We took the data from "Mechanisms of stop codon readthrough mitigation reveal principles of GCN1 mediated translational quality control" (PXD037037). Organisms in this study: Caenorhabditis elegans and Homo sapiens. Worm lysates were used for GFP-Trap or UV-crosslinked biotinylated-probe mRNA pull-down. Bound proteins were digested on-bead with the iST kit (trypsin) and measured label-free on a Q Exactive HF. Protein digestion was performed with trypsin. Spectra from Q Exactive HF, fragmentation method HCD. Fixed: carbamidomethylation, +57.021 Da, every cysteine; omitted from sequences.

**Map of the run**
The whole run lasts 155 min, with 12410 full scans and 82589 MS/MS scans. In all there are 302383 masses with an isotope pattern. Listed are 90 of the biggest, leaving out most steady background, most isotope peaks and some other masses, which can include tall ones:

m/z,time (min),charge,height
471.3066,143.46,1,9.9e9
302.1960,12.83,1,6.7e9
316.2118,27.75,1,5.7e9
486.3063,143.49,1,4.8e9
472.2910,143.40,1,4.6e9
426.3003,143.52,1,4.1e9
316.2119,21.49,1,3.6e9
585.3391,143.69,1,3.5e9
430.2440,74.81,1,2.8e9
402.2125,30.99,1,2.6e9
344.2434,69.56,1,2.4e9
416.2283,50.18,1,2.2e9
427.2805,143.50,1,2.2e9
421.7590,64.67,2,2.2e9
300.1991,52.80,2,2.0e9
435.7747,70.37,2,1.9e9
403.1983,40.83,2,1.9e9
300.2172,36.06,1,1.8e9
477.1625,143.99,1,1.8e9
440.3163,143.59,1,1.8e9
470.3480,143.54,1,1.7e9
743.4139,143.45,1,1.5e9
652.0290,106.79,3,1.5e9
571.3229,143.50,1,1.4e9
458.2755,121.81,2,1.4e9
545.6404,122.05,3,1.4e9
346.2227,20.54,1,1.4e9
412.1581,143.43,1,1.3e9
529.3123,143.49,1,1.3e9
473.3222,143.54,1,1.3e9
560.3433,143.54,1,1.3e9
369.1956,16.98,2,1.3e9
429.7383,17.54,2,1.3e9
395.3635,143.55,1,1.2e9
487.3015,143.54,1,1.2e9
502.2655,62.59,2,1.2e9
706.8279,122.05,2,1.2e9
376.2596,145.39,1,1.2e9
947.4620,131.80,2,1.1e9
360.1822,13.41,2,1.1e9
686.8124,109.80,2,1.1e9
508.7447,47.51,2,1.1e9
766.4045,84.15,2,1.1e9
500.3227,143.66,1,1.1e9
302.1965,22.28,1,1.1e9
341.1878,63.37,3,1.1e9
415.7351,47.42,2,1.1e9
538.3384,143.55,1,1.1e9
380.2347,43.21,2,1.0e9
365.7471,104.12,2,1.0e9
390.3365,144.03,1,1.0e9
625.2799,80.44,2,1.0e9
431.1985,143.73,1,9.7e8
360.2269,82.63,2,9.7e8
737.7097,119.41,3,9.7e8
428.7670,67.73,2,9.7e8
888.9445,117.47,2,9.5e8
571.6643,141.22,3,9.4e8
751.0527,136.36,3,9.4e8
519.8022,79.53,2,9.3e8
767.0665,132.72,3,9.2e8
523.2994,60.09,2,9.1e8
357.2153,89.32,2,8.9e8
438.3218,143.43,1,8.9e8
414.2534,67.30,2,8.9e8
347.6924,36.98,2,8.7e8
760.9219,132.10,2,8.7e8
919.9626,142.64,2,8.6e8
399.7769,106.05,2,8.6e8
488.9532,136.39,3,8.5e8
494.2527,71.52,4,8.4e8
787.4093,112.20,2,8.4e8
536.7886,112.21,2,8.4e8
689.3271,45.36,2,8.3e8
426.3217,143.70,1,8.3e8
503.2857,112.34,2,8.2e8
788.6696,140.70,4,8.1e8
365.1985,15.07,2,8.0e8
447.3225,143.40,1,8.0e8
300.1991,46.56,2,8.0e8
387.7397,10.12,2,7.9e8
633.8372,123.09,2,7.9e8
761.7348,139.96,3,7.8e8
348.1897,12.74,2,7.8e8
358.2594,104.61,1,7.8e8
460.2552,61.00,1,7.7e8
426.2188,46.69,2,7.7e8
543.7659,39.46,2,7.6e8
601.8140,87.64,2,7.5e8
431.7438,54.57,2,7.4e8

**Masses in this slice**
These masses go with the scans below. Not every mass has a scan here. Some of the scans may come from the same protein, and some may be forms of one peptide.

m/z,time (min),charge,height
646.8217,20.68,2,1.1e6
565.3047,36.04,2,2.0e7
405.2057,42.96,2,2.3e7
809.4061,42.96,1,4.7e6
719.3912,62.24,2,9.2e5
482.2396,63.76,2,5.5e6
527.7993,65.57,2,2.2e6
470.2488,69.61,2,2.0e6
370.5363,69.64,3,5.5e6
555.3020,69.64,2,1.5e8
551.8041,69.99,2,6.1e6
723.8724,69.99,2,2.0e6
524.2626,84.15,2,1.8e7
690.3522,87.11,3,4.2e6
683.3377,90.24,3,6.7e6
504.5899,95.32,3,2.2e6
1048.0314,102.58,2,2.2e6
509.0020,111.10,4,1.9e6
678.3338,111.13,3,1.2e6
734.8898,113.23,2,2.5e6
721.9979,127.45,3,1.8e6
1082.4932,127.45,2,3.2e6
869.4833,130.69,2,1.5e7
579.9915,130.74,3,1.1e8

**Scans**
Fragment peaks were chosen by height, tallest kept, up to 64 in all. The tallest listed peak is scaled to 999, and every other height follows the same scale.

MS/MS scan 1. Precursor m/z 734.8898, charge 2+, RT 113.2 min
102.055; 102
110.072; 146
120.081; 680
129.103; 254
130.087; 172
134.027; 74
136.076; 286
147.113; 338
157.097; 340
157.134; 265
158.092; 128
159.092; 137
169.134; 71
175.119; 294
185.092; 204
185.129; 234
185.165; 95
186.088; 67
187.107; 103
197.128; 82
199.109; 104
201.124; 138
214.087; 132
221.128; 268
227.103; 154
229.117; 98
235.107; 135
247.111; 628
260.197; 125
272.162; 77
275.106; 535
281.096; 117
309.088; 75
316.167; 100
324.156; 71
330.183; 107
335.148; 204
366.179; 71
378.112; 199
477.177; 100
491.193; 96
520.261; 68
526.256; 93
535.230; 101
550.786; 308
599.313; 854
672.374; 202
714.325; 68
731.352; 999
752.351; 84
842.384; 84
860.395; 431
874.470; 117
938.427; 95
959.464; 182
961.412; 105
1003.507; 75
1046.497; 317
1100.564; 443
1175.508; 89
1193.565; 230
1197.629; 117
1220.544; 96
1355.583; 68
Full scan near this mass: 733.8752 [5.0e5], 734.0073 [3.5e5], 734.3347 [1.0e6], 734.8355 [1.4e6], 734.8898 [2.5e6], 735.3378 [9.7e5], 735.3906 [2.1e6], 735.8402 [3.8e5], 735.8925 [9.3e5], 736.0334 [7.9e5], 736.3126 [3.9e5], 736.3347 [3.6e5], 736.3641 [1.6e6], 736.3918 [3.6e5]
Fragment annotation:
- y1 +K, 147.113
- y2 +I, 260.197
- y5 +PEW, 672.374
- y7 +TT, 874.470
- y8 +E, 1003.507
- y9 +P, 1100.564
- y9++, 550.786
- y10 +P, 1197.629
- y10++, 599.313
- b2 +AL, 185.129
- b3 +S, 272.162
- y1-H2O, 129.103
- y1-NH3, 130.087
- a2, 157.134
- internal PPE, 324.156
- internal PPETT, 526.256
- E immonium, 102.055
- W immonium, 159.092
Possible identities:
1) ALSPPETTPEWIK: 99%

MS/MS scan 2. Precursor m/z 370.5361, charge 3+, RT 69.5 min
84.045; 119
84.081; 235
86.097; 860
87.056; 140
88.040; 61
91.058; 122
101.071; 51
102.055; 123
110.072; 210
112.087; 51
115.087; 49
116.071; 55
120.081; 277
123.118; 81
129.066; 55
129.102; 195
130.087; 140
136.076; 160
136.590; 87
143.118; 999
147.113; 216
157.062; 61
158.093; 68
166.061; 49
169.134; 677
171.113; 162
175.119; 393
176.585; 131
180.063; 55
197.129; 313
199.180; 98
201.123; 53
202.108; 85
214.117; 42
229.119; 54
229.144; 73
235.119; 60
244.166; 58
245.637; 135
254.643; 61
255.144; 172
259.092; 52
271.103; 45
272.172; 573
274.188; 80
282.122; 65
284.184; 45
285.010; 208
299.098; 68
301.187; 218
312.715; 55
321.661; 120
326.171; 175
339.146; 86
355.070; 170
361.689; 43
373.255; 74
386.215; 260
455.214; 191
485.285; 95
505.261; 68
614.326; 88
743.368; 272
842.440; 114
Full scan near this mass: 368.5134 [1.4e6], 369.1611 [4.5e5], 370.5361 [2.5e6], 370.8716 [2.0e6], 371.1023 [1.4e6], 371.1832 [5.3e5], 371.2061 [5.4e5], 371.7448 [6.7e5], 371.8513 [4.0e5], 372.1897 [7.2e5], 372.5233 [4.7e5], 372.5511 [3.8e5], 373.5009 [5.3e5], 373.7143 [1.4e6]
Fragment annotation:
- y1 +R, 175.119
- y2 +P, 272.172
- y2++, 136.590
- y3 +N, 386.215
- y4 +V, 485.285
- y5 +E, 614.326
- y6 +E, 743.368
- y7 +V, 842.440
- b2 +GI, 171.113
- y1-NH3, 158.093
- y2-NH3, 255.144
- a2, 143.118
- internal PV-CO, 169.134
- internal PV, 197.129
- internal VE-CO, 201.123
- internal VN, 214.117
- internal VE, 229.119
- internal EE, 259.092
- internal PVE, 326.171
- internal PVEE, 455.214
- E-H2O immonium, 84.045
- L/I immonium, 86.097
- N immonium, 87.056
- E immonium, 102.055
- R-NH3 immonium, 112.087
Possible identities:
1) GIPVEEVNPR: 99%

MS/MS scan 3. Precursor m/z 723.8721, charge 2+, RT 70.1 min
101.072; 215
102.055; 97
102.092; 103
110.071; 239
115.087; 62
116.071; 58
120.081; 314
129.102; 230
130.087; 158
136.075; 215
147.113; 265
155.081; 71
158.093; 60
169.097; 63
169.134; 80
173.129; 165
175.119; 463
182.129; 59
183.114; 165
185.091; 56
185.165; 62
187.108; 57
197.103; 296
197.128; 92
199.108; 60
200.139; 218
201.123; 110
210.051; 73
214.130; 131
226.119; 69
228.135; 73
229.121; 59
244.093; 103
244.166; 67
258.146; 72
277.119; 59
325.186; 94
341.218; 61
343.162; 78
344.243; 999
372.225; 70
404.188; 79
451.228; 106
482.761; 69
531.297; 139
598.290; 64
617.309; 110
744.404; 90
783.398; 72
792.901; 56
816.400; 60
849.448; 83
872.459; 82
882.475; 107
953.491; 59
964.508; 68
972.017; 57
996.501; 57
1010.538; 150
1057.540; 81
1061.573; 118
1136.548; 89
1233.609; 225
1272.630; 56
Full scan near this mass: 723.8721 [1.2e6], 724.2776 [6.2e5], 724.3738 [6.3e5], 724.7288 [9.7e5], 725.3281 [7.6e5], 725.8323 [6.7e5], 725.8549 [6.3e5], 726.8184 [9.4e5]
Fragment annotation:
- y1 +R, 175.119
- y3 +FE, 451.228
- y7, 849.448
- y10 +TGE, 1136.548
- y11 +P, 1233.609
- y11++, 617.309
- b2 +GR, 214.130
- b6, 598.290
- b10, 996.501
- b12 +FE, 1272.630
- y1-NH3, 158.093
- b2-NH3, 197.103
- internal GEG, 244.093
- E immonium, 102.055
- F immonium, 120.081
Possible identities:
1) GRPTGEGIVEFER: 90%

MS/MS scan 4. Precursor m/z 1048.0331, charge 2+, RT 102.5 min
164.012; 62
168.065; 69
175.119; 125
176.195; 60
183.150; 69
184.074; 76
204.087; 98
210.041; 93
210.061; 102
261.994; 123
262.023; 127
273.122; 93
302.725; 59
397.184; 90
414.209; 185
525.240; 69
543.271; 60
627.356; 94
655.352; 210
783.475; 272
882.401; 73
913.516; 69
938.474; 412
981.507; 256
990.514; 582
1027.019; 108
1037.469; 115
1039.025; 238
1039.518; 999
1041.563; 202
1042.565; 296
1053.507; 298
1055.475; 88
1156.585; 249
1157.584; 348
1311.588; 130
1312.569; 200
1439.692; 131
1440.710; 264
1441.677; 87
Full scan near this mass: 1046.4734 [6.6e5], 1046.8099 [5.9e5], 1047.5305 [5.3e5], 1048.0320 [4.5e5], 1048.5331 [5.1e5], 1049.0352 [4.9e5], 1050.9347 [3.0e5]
Fragment annotation:
- y7, 783.475
- y9 +EE, 1041.563
- y10 +D, 1156.585
- y13 +PAD, 1439.692
- b4, 414.209
- b6 +QI, 655.352
- b9 +PAD, 938.474
- b10 +D, 1053.507
- b12 +EE, 1311.588
- y2-NH3, 273.122
- b4-NH3, 397.184
- b5-NH3, 525.240
- a6, 627.356
- p-NH3++, 1039.025
- p-NH3++ 13C, 1039.518
- y9 13C, 1042.565
- y10 13C, 1157.584
Possible identities:
1) RGAEQIPADDEEPIIGIRD isolated at M+1: 90%

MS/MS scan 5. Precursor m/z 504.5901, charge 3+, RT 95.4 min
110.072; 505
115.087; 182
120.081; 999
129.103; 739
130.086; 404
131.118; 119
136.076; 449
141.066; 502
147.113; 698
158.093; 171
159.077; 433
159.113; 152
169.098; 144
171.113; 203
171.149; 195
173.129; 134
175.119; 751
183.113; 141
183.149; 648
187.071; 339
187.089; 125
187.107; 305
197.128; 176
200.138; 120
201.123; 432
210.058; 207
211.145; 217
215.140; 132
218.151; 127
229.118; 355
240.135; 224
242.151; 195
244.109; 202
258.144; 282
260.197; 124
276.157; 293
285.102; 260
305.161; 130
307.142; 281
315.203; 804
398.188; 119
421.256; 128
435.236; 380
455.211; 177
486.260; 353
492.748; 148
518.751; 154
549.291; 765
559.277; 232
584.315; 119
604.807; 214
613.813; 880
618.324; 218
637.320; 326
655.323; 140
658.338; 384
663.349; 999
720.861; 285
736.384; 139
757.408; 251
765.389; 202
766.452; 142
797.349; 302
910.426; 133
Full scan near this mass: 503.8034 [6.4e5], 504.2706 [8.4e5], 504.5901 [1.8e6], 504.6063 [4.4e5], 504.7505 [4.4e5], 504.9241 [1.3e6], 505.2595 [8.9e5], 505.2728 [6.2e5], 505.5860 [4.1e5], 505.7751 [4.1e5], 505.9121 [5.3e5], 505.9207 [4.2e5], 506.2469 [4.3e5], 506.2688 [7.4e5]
Fragment annotation:
- y1 +R, 175.119
- y3 +VF, 421.256
- y4 +Y, 584.315
- y6++ +RE, 435.236
- y7++ +D, 492.748
- y8++ +L, 549.291
- y9++ +E, 613.813
- y10++ +V, 663.349
- y11++ +D, 720.861
- b2 +AD, 187.071
- y1-NH3, 158.093
- y2-NH3, 305.161
- y9-H2O++, 604.807
- b8-H2O, 910.426
- a2, 159.077
- a3, 258.144
- F immonium, 120.081
- Y immonium, 136.076
Possible identities:
1) ADVELDREYVFR: 99%

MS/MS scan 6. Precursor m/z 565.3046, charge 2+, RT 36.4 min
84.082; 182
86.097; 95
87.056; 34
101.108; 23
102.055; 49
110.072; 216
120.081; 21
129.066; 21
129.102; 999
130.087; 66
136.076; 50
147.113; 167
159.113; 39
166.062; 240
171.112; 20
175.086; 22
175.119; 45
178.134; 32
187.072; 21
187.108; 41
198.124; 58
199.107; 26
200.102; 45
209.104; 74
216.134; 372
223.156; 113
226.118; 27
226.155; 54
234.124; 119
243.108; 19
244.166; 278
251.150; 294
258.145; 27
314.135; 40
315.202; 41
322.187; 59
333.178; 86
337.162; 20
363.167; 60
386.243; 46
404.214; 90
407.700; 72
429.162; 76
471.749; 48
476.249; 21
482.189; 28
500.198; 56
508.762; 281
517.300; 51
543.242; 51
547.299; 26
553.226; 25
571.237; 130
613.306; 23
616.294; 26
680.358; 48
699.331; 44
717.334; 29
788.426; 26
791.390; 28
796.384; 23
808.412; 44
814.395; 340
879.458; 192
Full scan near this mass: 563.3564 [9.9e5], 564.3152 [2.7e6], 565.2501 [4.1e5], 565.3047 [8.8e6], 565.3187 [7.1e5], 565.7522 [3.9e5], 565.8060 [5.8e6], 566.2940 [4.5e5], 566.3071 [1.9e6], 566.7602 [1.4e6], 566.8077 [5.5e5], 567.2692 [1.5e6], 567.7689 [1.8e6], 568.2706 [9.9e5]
Fragment annotation: nothing assigned
Possible identities: none found

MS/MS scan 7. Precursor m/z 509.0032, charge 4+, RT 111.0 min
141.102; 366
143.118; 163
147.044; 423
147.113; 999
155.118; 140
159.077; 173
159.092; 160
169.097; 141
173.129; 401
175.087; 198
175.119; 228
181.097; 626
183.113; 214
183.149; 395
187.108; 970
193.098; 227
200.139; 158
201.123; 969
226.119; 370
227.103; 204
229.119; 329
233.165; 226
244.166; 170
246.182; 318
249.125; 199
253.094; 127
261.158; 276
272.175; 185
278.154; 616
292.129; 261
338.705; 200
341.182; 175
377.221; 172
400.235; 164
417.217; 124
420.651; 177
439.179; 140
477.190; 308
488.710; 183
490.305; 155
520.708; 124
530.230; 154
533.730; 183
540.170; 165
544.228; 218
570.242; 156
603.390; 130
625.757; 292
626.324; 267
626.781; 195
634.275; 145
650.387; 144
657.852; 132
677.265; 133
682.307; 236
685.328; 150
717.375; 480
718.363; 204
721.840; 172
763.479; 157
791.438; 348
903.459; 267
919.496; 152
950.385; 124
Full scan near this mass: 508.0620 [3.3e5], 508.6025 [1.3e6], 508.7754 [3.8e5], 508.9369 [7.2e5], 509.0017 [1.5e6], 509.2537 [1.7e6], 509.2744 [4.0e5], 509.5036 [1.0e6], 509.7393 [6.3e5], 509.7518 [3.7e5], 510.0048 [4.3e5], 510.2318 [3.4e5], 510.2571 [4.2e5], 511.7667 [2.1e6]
Fragment annotation:
- y1 +K, 147.113
- y2 +M, 278.154
- y3 +V, 377.221
- y4 +L, 490.305
- y5 +L, 603.390
- y12++, 721.840
- b2 +YQ, 292.129
- b11++, 634.275
- b11-NH3++, 625.757
Possible identities:
1) YQVSIHDN[+0.9840]GDHYLLVMK: 85%
2) something unlisted: 15%

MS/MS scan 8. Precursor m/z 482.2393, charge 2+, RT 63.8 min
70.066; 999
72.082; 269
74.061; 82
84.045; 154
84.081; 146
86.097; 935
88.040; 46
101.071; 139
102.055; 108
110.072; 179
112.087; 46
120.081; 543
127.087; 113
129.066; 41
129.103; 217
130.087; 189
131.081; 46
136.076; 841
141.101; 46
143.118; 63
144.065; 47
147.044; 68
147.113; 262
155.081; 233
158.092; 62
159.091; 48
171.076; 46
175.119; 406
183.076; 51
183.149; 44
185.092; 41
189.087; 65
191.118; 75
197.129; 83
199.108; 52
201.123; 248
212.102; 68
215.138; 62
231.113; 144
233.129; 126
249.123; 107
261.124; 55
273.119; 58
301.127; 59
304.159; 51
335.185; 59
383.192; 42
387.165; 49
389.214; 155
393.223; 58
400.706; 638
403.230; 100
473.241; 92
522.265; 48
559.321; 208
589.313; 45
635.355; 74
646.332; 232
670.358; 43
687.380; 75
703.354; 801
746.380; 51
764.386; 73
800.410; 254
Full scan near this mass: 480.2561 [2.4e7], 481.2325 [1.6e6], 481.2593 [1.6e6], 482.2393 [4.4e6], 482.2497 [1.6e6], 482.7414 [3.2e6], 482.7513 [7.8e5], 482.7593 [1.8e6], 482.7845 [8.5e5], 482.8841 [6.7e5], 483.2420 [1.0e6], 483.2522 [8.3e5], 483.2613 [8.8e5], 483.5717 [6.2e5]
Fragment annotation:
- y1 +R, 175.119
- y2 +E, 304.159
- y3 +V, 403.230
- y4 +W, 589.313
- y5 +G, 646.332
- y6 +G, 703.354
- y7 +P, 800.410
- y7++, 400.706
- b2 +YP, 261.124
- y1-NH3, 158.092
- a2, 233.129
- internal PG-CO, 127.087
- internal PG, 155.081
- internal PGG, 212.102
- internal GGW, 301.127
- P immonium, 70.066
- V immonium, 72.082
- E-H2O immonium, 84.045
- E immonium, 102.055
- R-NH3 immonium, 112.087
- Y immonium, 136.076
- W immonium, 159.091
Possible identities:
1) YPGGWVER: 99%

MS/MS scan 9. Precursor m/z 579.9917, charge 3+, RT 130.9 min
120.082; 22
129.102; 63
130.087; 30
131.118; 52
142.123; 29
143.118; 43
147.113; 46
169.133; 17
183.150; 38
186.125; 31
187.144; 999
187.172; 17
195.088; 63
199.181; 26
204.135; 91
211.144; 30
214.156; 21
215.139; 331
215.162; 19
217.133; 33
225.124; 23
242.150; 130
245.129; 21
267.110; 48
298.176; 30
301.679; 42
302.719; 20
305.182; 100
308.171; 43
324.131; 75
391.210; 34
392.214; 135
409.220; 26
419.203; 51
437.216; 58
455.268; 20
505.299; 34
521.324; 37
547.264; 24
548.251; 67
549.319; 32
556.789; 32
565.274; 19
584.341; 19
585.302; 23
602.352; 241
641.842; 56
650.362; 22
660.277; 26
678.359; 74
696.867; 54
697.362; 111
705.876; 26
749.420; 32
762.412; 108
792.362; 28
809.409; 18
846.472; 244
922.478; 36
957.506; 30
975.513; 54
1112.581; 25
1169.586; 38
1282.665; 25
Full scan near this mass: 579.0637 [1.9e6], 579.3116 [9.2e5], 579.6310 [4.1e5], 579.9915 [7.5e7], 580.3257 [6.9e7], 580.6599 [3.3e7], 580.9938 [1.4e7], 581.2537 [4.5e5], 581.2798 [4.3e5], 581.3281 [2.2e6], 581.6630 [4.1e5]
Fragment annotation:
- y1 +K, 147.113
- y2 +G, 204.135
- y3 +T, 305.182
- y4 +S, 392.214
- y5 +L, 505.299
- y6 +P, 602.352
- y6++, 301.679
- y7 +F, 749.420
- y8 +P, 846.472
- y9 +E, 975.513
- y10 +H, 1112.581
- y10++, 556.789
- y11 +G, 1169.586
- y11++, 585.302
- y12 +L, 1282.665
- y12++, 641.842
- y13++ +Q, 705.876
- y14++ +I, 762.412
- b2 +TL, 215.139
- y1-H2O, 129.102
- y1-NH3, 130.087
- y2-H2O, 186.125
- y6-H2O, 584.341
- y9-H2O, 957.506
- y13-H2O++, 696.867
- y13-NH3++, 697.362
- a2, 187.144
- internal PL-CO, 183.150
- internal GH, 195.088
- internal PL, 211.144
- internal IQ-CO, 214.156
- internal PF-CO, 217.133
- internal IQ, 242.150
- internal PF, 245.129
- internal HE, 267.110
- internal PLS, 298.176
- internal LGH, 308.171
- internal GHE, 324.131
- internal LGHE, 437.216
- internal PFPL, 455.268
- F immonium, 120.082
Possible identities:
1) TLIQLGHEPFPLSTGK: 99%

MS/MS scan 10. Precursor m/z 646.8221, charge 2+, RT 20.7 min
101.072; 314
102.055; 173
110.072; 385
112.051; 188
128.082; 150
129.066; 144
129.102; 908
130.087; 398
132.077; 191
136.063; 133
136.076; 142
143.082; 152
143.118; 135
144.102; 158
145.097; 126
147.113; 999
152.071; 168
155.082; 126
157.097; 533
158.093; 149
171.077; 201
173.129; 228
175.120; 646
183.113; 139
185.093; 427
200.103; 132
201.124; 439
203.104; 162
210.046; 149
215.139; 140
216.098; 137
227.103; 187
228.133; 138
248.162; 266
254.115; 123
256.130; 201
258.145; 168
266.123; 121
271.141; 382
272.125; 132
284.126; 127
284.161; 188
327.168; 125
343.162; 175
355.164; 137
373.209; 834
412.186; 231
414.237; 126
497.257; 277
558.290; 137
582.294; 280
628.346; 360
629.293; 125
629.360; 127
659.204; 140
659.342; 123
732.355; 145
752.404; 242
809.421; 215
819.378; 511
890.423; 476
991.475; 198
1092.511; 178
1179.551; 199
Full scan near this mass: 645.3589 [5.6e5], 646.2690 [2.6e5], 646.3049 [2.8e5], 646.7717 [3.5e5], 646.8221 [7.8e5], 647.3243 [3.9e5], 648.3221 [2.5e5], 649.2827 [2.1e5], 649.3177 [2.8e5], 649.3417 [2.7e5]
Fragment annotation:
- y1 +K, 147.113
- y3 +PE, 373.209
- y5 +GQ, 558.290
- y7 +SS, 732.355
- y8 +S, 819.378
- y9 +A, 890.423
- y10 +T, 991.475
- y11 +T, 1092.511
- y12 +S, 1179.551
- b2 +IS, 201.124
- y1-H2O, 129.102
- y1-NH3, 130.087
- y2-H2O, 258.145
- b2-H2O, 183.113
- b3-H2O, 284.161
- a2, 173.129
- internal QPE, 355.164
- internal GQPE, 412.186
- Q immonium, 101.072
- E immonium, 102.055
Possible identities:
1) ISTTASSSGQPEK: 99%

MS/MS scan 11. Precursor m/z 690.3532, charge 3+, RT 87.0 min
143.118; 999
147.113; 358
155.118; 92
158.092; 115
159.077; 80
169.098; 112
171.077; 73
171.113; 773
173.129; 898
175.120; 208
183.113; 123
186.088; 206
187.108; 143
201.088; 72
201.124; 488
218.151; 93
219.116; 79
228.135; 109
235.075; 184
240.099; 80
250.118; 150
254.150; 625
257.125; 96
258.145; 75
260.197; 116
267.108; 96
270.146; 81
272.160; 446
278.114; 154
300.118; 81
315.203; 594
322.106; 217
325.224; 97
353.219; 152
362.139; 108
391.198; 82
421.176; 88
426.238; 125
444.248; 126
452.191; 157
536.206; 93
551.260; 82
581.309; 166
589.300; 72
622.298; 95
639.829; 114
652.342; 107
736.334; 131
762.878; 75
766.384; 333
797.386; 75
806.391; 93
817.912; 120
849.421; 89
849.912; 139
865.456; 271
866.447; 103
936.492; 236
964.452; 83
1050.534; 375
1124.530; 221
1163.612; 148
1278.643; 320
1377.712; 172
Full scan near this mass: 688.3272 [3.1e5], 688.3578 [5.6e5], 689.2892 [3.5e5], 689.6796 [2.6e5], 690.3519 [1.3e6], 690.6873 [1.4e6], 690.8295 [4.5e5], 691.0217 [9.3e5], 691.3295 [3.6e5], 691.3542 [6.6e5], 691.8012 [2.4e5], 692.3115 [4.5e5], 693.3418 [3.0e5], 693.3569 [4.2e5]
Fragment annotation:
- y1 +K, 147.113
- y2 +A, 218.151
- y3 +P, 315.203
- y4 +E, 444.248
- y5 +H, 581.309
- y6 +A, 652.342
- y7 +N, 766.384
- y8 +V, 865.456
- y9 +A, 936.492
- y10 +N, 1050.534
- y11 +L, 1163.612
- y12 +D, 1278.643
- y12++, 639.829
- y13 +V, 1377.712
- y14++ +M[+15.9949], 762.878
- y15++ +S, 806.391
- y16++ +S, 849.912
- b2 +AV, 171.113
- b3 +T, 272.160
- y2-NH3, 201.124
- y4-H2O, 426.238
- y15-H2O++, 797.386
- y16-CH4SO++, 817.912
- b3-H2O, 254.150
- b4-H2O, 353.219
- a2, 143.118
- internal NA-CO, 158.092
- internal PA, 169.098
- internal NA, 186.088
- internal VS, 187.108
- internal LN, 228.135
- internal SM[+15.9949], 235.075
- internal HE, 267.108
- internal SSM[+15.9949], 322.106
- internal M[+15.9949]VD, 362.139
- internal VSSM[+15.9949], 421.176
- internal NAHE, 452.191
Possible identities:
1) AVTVSSM[+15.9949]VDLNAVNAHEPAK: 99%

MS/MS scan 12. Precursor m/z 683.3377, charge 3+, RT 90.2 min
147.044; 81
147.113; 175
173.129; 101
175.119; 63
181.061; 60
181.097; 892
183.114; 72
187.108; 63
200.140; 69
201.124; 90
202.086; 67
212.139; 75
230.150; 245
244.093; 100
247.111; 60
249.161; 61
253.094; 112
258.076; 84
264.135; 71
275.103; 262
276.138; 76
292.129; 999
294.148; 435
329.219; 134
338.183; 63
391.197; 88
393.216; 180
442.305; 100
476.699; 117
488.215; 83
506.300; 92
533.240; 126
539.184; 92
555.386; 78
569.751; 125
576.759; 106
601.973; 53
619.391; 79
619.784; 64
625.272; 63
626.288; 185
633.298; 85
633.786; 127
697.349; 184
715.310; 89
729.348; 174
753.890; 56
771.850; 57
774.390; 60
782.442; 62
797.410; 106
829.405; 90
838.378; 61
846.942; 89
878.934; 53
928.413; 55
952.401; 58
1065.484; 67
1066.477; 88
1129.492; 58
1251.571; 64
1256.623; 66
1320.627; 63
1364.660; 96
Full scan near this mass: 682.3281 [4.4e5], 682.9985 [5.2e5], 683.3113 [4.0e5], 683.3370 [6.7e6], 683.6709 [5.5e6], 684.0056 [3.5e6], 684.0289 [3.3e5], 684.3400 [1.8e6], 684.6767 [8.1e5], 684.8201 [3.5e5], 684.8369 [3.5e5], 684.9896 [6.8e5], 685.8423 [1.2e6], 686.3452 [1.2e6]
Relative to scan 7, this peptide measures about 15.01 Da heavier. The peaks in common include that scan's b2 and y1. Moved by the same mass, divided by the ion's charge: that scan's y12++ to 729.348.
Fragment annotation:
- y1 +K, 147.113
- y2 +M[+15.9949], 294.148
- y3 +V, 393.216
- y4 +L, 506.300
- y5 +L, 619.391
- y6 +Y, 782.442
- y11, 1320.627
- y12++ +H, 729.348
- y14++ +SI, 829.405
- y15++ +V, 878.934
- b2 +YQ, 292.129
- b3 +V, 391.197
- b10, 1129.492
- b11++ +H, 633.786
- b12++ +Y, 715.310
- b13++ +L, 771.850
- y2-CH4SO, 230.150
- y2-H2O, 276.138
- y3-CH4SO, 329.219
- y4-CH4SO, 442.305
- y5-CH4SO, 555.386
- y11-CH4SO, 1256.623
- y12-CH4SO++, 697.349
- y14-CH4SO++, 797.410
- y15-CH4SO++, 846.942
- b2-NH3, 275.103
- b11-NH3++, 625.272
- a2, 264.135
- internal SIH, 338.183
Possible identities:
1) YQVSIHDNGDHYLLVM[+15.9949]K: 99%

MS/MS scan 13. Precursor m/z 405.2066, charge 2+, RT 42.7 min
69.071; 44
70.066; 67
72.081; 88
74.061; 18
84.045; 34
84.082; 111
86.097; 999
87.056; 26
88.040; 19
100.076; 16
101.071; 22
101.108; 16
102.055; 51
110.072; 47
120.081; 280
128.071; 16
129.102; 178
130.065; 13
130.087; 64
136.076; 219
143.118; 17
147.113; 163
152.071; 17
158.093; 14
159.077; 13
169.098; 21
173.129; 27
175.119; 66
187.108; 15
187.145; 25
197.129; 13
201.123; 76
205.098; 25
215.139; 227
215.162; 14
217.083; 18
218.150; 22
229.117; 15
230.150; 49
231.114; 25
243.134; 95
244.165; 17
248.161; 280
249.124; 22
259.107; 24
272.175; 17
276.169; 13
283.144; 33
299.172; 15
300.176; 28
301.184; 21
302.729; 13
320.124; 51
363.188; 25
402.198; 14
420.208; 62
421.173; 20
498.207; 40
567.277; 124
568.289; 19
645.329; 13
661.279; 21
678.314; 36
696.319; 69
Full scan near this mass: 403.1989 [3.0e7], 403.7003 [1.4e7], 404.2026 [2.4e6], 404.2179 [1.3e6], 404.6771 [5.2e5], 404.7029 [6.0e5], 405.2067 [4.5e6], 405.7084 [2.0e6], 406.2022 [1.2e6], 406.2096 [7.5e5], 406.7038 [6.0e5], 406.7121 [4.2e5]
Fragment annotation:
- y1 +K, 147.113
- y2 +T, 248.161
- y3 +D, 363.188
- y4 +G, 420.208
- y5 +F, 567.277
- y6 +E, 696.319
- b2 +IE, 243.134
- y1-H2O, 129.102
- y1-NH3, 130.087
- y2-H2O, 230.150
- y4-H2O, 402.198
- y6-H2O, 678.314
- a2, 215.139
- internal FG, 205.098
- internal DT, 217.083
- internal FGD, 320.124
- internal FGDT, 421.173
- T immonium, 74.061
- E-H2O immonium, 84.045
- K-NH3 immonium, 84.082
- L/I immonium, 86.097
- D immonium, 88.040
- K immonium, 101.108
- E immonium, 102.055
- F immonium, 120.081
Possible identities:
1) IEFGDTK: 98%

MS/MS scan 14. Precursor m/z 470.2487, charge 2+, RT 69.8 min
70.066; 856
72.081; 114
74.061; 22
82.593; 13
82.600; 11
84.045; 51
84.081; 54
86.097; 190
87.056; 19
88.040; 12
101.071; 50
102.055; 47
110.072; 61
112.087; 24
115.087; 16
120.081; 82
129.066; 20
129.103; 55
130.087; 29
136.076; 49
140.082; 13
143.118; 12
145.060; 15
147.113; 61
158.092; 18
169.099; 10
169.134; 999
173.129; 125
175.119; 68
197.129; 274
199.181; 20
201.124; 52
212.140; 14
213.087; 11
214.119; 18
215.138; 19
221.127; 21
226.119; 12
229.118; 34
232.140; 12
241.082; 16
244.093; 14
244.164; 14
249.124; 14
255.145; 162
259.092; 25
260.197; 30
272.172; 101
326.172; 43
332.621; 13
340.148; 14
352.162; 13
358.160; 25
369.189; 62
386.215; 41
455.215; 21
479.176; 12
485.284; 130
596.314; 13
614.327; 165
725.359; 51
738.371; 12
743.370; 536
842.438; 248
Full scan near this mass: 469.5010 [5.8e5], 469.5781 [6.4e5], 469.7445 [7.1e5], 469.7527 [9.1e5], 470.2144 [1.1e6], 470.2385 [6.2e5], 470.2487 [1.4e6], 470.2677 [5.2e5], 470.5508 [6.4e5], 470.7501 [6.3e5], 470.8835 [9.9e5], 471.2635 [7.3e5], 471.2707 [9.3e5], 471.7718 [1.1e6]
Against scan 2, the neutral mass is about 170.10 Da lighter. The two peak together, so the shorter may have broken off the longer in the ion source. Shared peaks include that scan's y1, y2, y3, y4, y5, y6 and y7.
Fragment annotation:
- y1 +R, 175.119
- y2 +P, 272.172
- y3 +N, 386.215
- y4 +V, 485.284
- y5 +E, 614.327
- y6 +E, 743.370
- y7 +V, 842.438
- b2 +PV, 197.129
- b3 +E, 326.172
- b4 +E, 455.215
- y1-NH3, 158.092
- y2-NH3, 255.145
- y3-NH3, 369.189
- y5-H2O, 596.314
- y6-H2O, 725.359
- a2, 169.134
- internal VE-CO, 201.124
- internal VN, 214.119
- internal VE, 229.118
- internal EE-H2O, 241.082
- internal EE, 259.092
- internal VEE-H2O, 340.148
- internal VEE, 358.160
- P immonium, 70.066
- V immonium, 72.081
- E-H2O immonium, 84.045
- N immonium, 87.056
- E immonium, 102.055
- R-NH3 immonium, 112.087
Possible identities:
1) PVEEVNPR: 99%

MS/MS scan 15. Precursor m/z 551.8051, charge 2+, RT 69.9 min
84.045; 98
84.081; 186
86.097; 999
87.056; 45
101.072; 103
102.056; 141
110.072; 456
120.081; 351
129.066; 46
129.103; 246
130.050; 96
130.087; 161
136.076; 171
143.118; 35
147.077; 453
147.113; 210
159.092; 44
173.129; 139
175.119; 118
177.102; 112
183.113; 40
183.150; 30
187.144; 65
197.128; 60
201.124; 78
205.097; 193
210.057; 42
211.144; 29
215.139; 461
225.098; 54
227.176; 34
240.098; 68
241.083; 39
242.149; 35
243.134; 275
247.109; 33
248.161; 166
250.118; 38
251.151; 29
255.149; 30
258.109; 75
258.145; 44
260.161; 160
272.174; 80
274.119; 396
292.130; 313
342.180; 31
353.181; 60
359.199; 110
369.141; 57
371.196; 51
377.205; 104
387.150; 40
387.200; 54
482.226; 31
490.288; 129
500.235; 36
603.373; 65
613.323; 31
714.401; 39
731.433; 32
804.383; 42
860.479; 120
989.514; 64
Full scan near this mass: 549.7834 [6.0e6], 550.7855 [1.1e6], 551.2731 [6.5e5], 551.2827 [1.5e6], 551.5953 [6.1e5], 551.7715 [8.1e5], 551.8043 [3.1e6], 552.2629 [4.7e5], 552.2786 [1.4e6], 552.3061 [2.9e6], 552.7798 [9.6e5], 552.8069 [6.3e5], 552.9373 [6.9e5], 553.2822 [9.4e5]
Fragment annotation:
- y1 +K, 147.113
- y2 +T, 248.161
- y3 +E, 377.205
- y4 +L, 490.288
- y5 +I, 603.373
- y6 +Q, 731.433
- y7 +E, 860.479
- y8 +E, 989.514
- b2 +LE, 243.134
- b4 +EQ, 500.235
- b5 +I, 613.323
- y1-H2O, 129.103
- y1-NH3, 130.087
- y3-H2O, 359.199
- y6-NH3, 714.401
- b4-H2O, 482.226
- a2, 215.139
- internal EQI-H2O, 353.181
- internal EEQ-H2O, 369.141
- internal EQI, 371.196
- internal EEQ, 387.150
- E-H2O immonium, 84.045
- K-NH3 immonium, 84.081
- L/I immonium, 86.097
- Q immonium, 101.072
- E immonium, 102.056
Possible identities:
1) LEEQILETK: 99%

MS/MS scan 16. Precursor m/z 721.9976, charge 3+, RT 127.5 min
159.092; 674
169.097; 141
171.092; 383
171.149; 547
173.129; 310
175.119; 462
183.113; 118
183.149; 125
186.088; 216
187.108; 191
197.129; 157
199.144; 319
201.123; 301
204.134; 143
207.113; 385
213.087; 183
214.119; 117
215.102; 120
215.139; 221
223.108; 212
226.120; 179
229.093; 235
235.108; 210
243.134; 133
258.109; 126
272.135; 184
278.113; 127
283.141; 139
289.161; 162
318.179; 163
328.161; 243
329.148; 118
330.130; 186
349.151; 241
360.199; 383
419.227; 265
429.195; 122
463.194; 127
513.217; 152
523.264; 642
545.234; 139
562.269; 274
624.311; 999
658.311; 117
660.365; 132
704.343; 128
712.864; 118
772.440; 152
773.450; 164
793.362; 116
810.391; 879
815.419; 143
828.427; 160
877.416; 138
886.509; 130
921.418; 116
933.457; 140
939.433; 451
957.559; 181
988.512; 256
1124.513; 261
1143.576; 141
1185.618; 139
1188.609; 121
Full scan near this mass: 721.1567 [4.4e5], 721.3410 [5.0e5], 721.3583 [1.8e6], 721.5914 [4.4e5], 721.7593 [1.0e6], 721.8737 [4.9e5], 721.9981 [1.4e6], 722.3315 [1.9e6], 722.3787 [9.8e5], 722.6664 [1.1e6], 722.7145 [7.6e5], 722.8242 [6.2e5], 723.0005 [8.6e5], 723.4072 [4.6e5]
Fragment annotation:
- y1 +R, 175.119
- y2 +N, 289.161
- y3 +A, 360.199
- y4 +Y, 523.264
- y5 +T, 624.311
- y6 +W, 810.391
- y7 +E, 939.433
- y9 +GQ, 1124.513
- b2 +AY, 235.108
- b3 +N, 349.151
- b4 +N, 463.194
- y2-NH3, 272.135
- y6-NH3, 793.362
- y7-H2O, 921.418
- b5-NH3, 545.234
- a2, 207.113
- internal GQ, 186.088
- internal NV, 214.119
- internal NN, 229.093
- internal QE, 258.109
- internal YN, 278.113
- internal NNV, 328.161
- W immonium, 159.092
Possible identities:
1) AYNNVLDSYGQEWTYANR: 99%
Probably mixed in: VVVDDVSYVTVNDVQITGNK (3+, m/z 722.04): b2 199.144, y3 318.179, y4 419.227, y6 660.365, y9 988.512

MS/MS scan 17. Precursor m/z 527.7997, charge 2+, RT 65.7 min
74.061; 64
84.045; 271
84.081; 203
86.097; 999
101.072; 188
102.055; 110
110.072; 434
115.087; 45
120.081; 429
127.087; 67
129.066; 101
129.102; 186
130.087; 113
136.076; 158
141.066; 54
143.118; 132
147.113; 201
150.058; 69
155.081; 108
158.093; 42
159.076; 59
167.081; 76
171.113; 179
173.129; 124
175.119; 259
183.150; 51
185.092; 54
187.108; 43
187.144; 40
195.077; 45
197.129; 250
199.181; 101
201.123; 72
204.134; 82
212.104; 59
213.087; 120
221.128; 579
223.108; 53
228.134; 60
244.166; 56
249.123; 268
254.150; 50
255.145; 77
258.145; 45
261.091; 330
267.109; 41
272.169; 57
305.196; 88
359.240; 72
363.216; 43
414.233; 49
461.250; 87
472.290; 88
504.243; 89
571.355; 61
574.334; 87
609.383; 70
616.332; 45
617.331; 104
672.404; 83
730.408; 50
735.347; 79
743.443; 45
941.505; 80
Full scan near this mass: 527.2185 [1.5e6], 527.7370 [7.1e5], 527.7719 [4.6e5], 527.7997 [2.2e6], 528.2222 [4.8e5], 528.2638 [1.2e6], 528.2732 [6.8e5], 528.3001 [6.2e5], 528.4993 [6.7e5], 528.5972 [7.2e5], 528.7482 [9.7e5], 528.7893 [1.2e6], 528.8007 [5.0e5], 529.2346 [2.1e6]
Fragment annotation:
- y1 +K, 147.113
- y4 +NQD, 504.243
- y5 +L, 617.331
- y6 +L, 730.408
- y7++ +P, 414.233
- y9 +GG, 941.505
- b2 +IG, 171.113
- b3 +G, 228.134
- y1-H2O, 129.102
- y1-NH3, 130.087
- a2, 143.118
- internal GGP, 212.104
- Q-NH3 immonium, 84.045
- K-NH3 immonium, 84.081
- L/I immonium, 86.097
- Q immonium, 101.072
Possible identities:
1) IGGPLLNQDK: 95%

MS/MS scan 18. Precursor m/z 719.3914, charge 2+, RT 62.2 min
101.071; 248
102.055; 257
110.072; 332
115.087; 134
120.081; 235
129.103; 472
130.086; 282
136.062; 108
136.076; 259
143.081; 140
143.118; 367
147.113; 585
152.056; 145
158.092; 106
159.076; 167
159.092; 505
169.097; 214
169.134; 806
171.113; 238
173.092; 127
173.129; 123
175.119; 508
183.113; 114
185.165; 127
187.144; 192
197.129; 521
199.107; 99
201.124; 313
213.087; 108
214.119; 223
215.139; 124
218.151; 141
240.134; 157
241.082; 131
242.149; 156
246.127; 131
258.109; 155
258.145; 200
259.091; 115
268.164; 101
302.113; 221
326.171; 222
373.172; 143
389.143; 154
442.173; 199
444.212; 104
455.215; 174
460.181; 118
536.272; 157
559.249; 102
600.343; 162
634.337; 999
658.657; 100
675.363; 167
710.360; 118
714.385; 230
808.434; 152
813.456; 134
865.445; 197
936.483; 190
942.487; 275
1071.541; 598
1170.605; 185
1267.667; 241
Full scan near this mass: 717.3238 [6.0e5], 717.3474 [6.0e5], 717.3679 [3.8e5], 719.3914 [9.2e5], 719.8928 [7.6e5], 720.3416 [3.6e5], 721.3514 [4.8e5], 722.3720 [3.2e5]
Compared with scan 2, the neutral mass is about 328.18 Da heavier. Shared peaks include scan 2's b2. Moved by the same mass: that scan's y2 to 600.343 (y5 here), y3 to 714.385 (y6 here), y4 to 813.456 (y7 here), y5 to 942.487 (y8 here), y6 to 1071.541 (y9 here).
Fragment annotation:
- y1 +K, 147.113
- y2 +A, 218.151
- y5 +PRE, 600.343
- y6 +N, 714.385
- y7 +V, 813.456
- y8 +E, 942.487
- y9 +E, 1071.541
- y9++, 536.272
- y10 +V, 1170.605
- y11 +P, 1267.667
- y11++, 634.337
- b2 +GI, 171.113
- b3 +P, 268.164
- y1-H2O, 129.103
- y1-NH3, 130.086
- y2-NH3, 201.124
- a2, 143.118
- internal PVE, 326.171
- internal PVEE, 455.215
- E immonium, 102.055
Possible identities:
1) GIPVEEVNPREAK: 99%

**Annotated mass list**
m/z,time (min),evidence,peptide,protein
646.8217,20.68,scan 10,ISTTASSSGQPEK,hgap-2
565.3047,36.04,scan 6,unknown,-
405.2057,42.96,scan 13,IEFGDTK,mtch-1
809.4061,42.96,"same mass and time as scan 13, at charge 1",IEFGDTK,mtch-1
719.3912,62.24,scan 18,GIPVEEVNPREAK,eat-6
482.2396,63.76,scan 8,YPGGWVER,eat-6
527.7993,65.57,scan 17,IGGPLLNQDK,mtch-1
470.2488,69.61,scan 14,PVEEVNPR,eat-6
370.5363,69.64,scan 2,GIPVEEVNPR,eat-6
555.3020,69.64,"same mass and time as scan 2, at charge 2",GIPVEEVNPR,eat-6
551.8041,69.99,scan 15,LEEQILETK,arrd-14
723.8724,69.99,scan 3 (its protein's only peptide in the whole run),GRPTGEGIVEFER,nono-1 (rests on one peptide)
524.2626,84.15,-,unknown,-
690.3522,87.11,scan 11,AVTVSSM[+15.9949]VDLNAVNAHEPAK,arrd-14
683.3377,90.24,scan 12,YQVSIHDNGDHYLLVM[+15.9949]K,eat-6
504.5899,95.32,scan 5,ADVELDREYVFR,gmpr-1
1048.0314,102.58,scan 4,RGAEQIPADDEEPIIGIRD isolated at M+1,sid-5
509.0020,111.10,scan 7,YQVSIHDN[+0.9840]GDHYLLVMK,eat-6
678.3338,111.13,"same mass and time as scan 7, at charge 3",YQVSIHDN[+0.9840]GDHYLLVMK,eat-6
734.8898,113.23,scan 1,ALSPPETTPEWIK,eat-6
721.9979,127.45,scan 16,AYNNVLDSYGQEWTYANR,eat-6
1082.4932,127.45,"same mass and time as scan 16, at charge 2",AYNNVLDSYGQEWTYANR,eat-6
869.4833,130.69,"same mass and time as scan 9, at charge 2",TLIQLGHEPFPLSTGK,mtch-1
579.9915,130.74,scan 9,TLIQLGHEPFPLSTGK,mtch-1

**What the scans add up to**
- Scans 1, 2, 7, 8, 12, 14, 16 and 18: 7 peptides of Sodium/potassium-transporting ATPase subunit alpha (eat-6, P90735). These scans cover residues 57-69, 465-481, 622-634, 867-884 and 985-992 of its 996 residues.
- Scans 9, 13 and 17: 3 peptides of Mitochondrial carrier (mtch-1, H2KYJ5). These scans cover residues 42-57, 120-129 and 233-239 of its 342 residues.
- Scans 11 and 15: 2 peptides of Arrestin C-terminal-like domain-containing protein (arrd-14, O17983). These scans cover residues 136-155 and 245-253 of its 356 residues.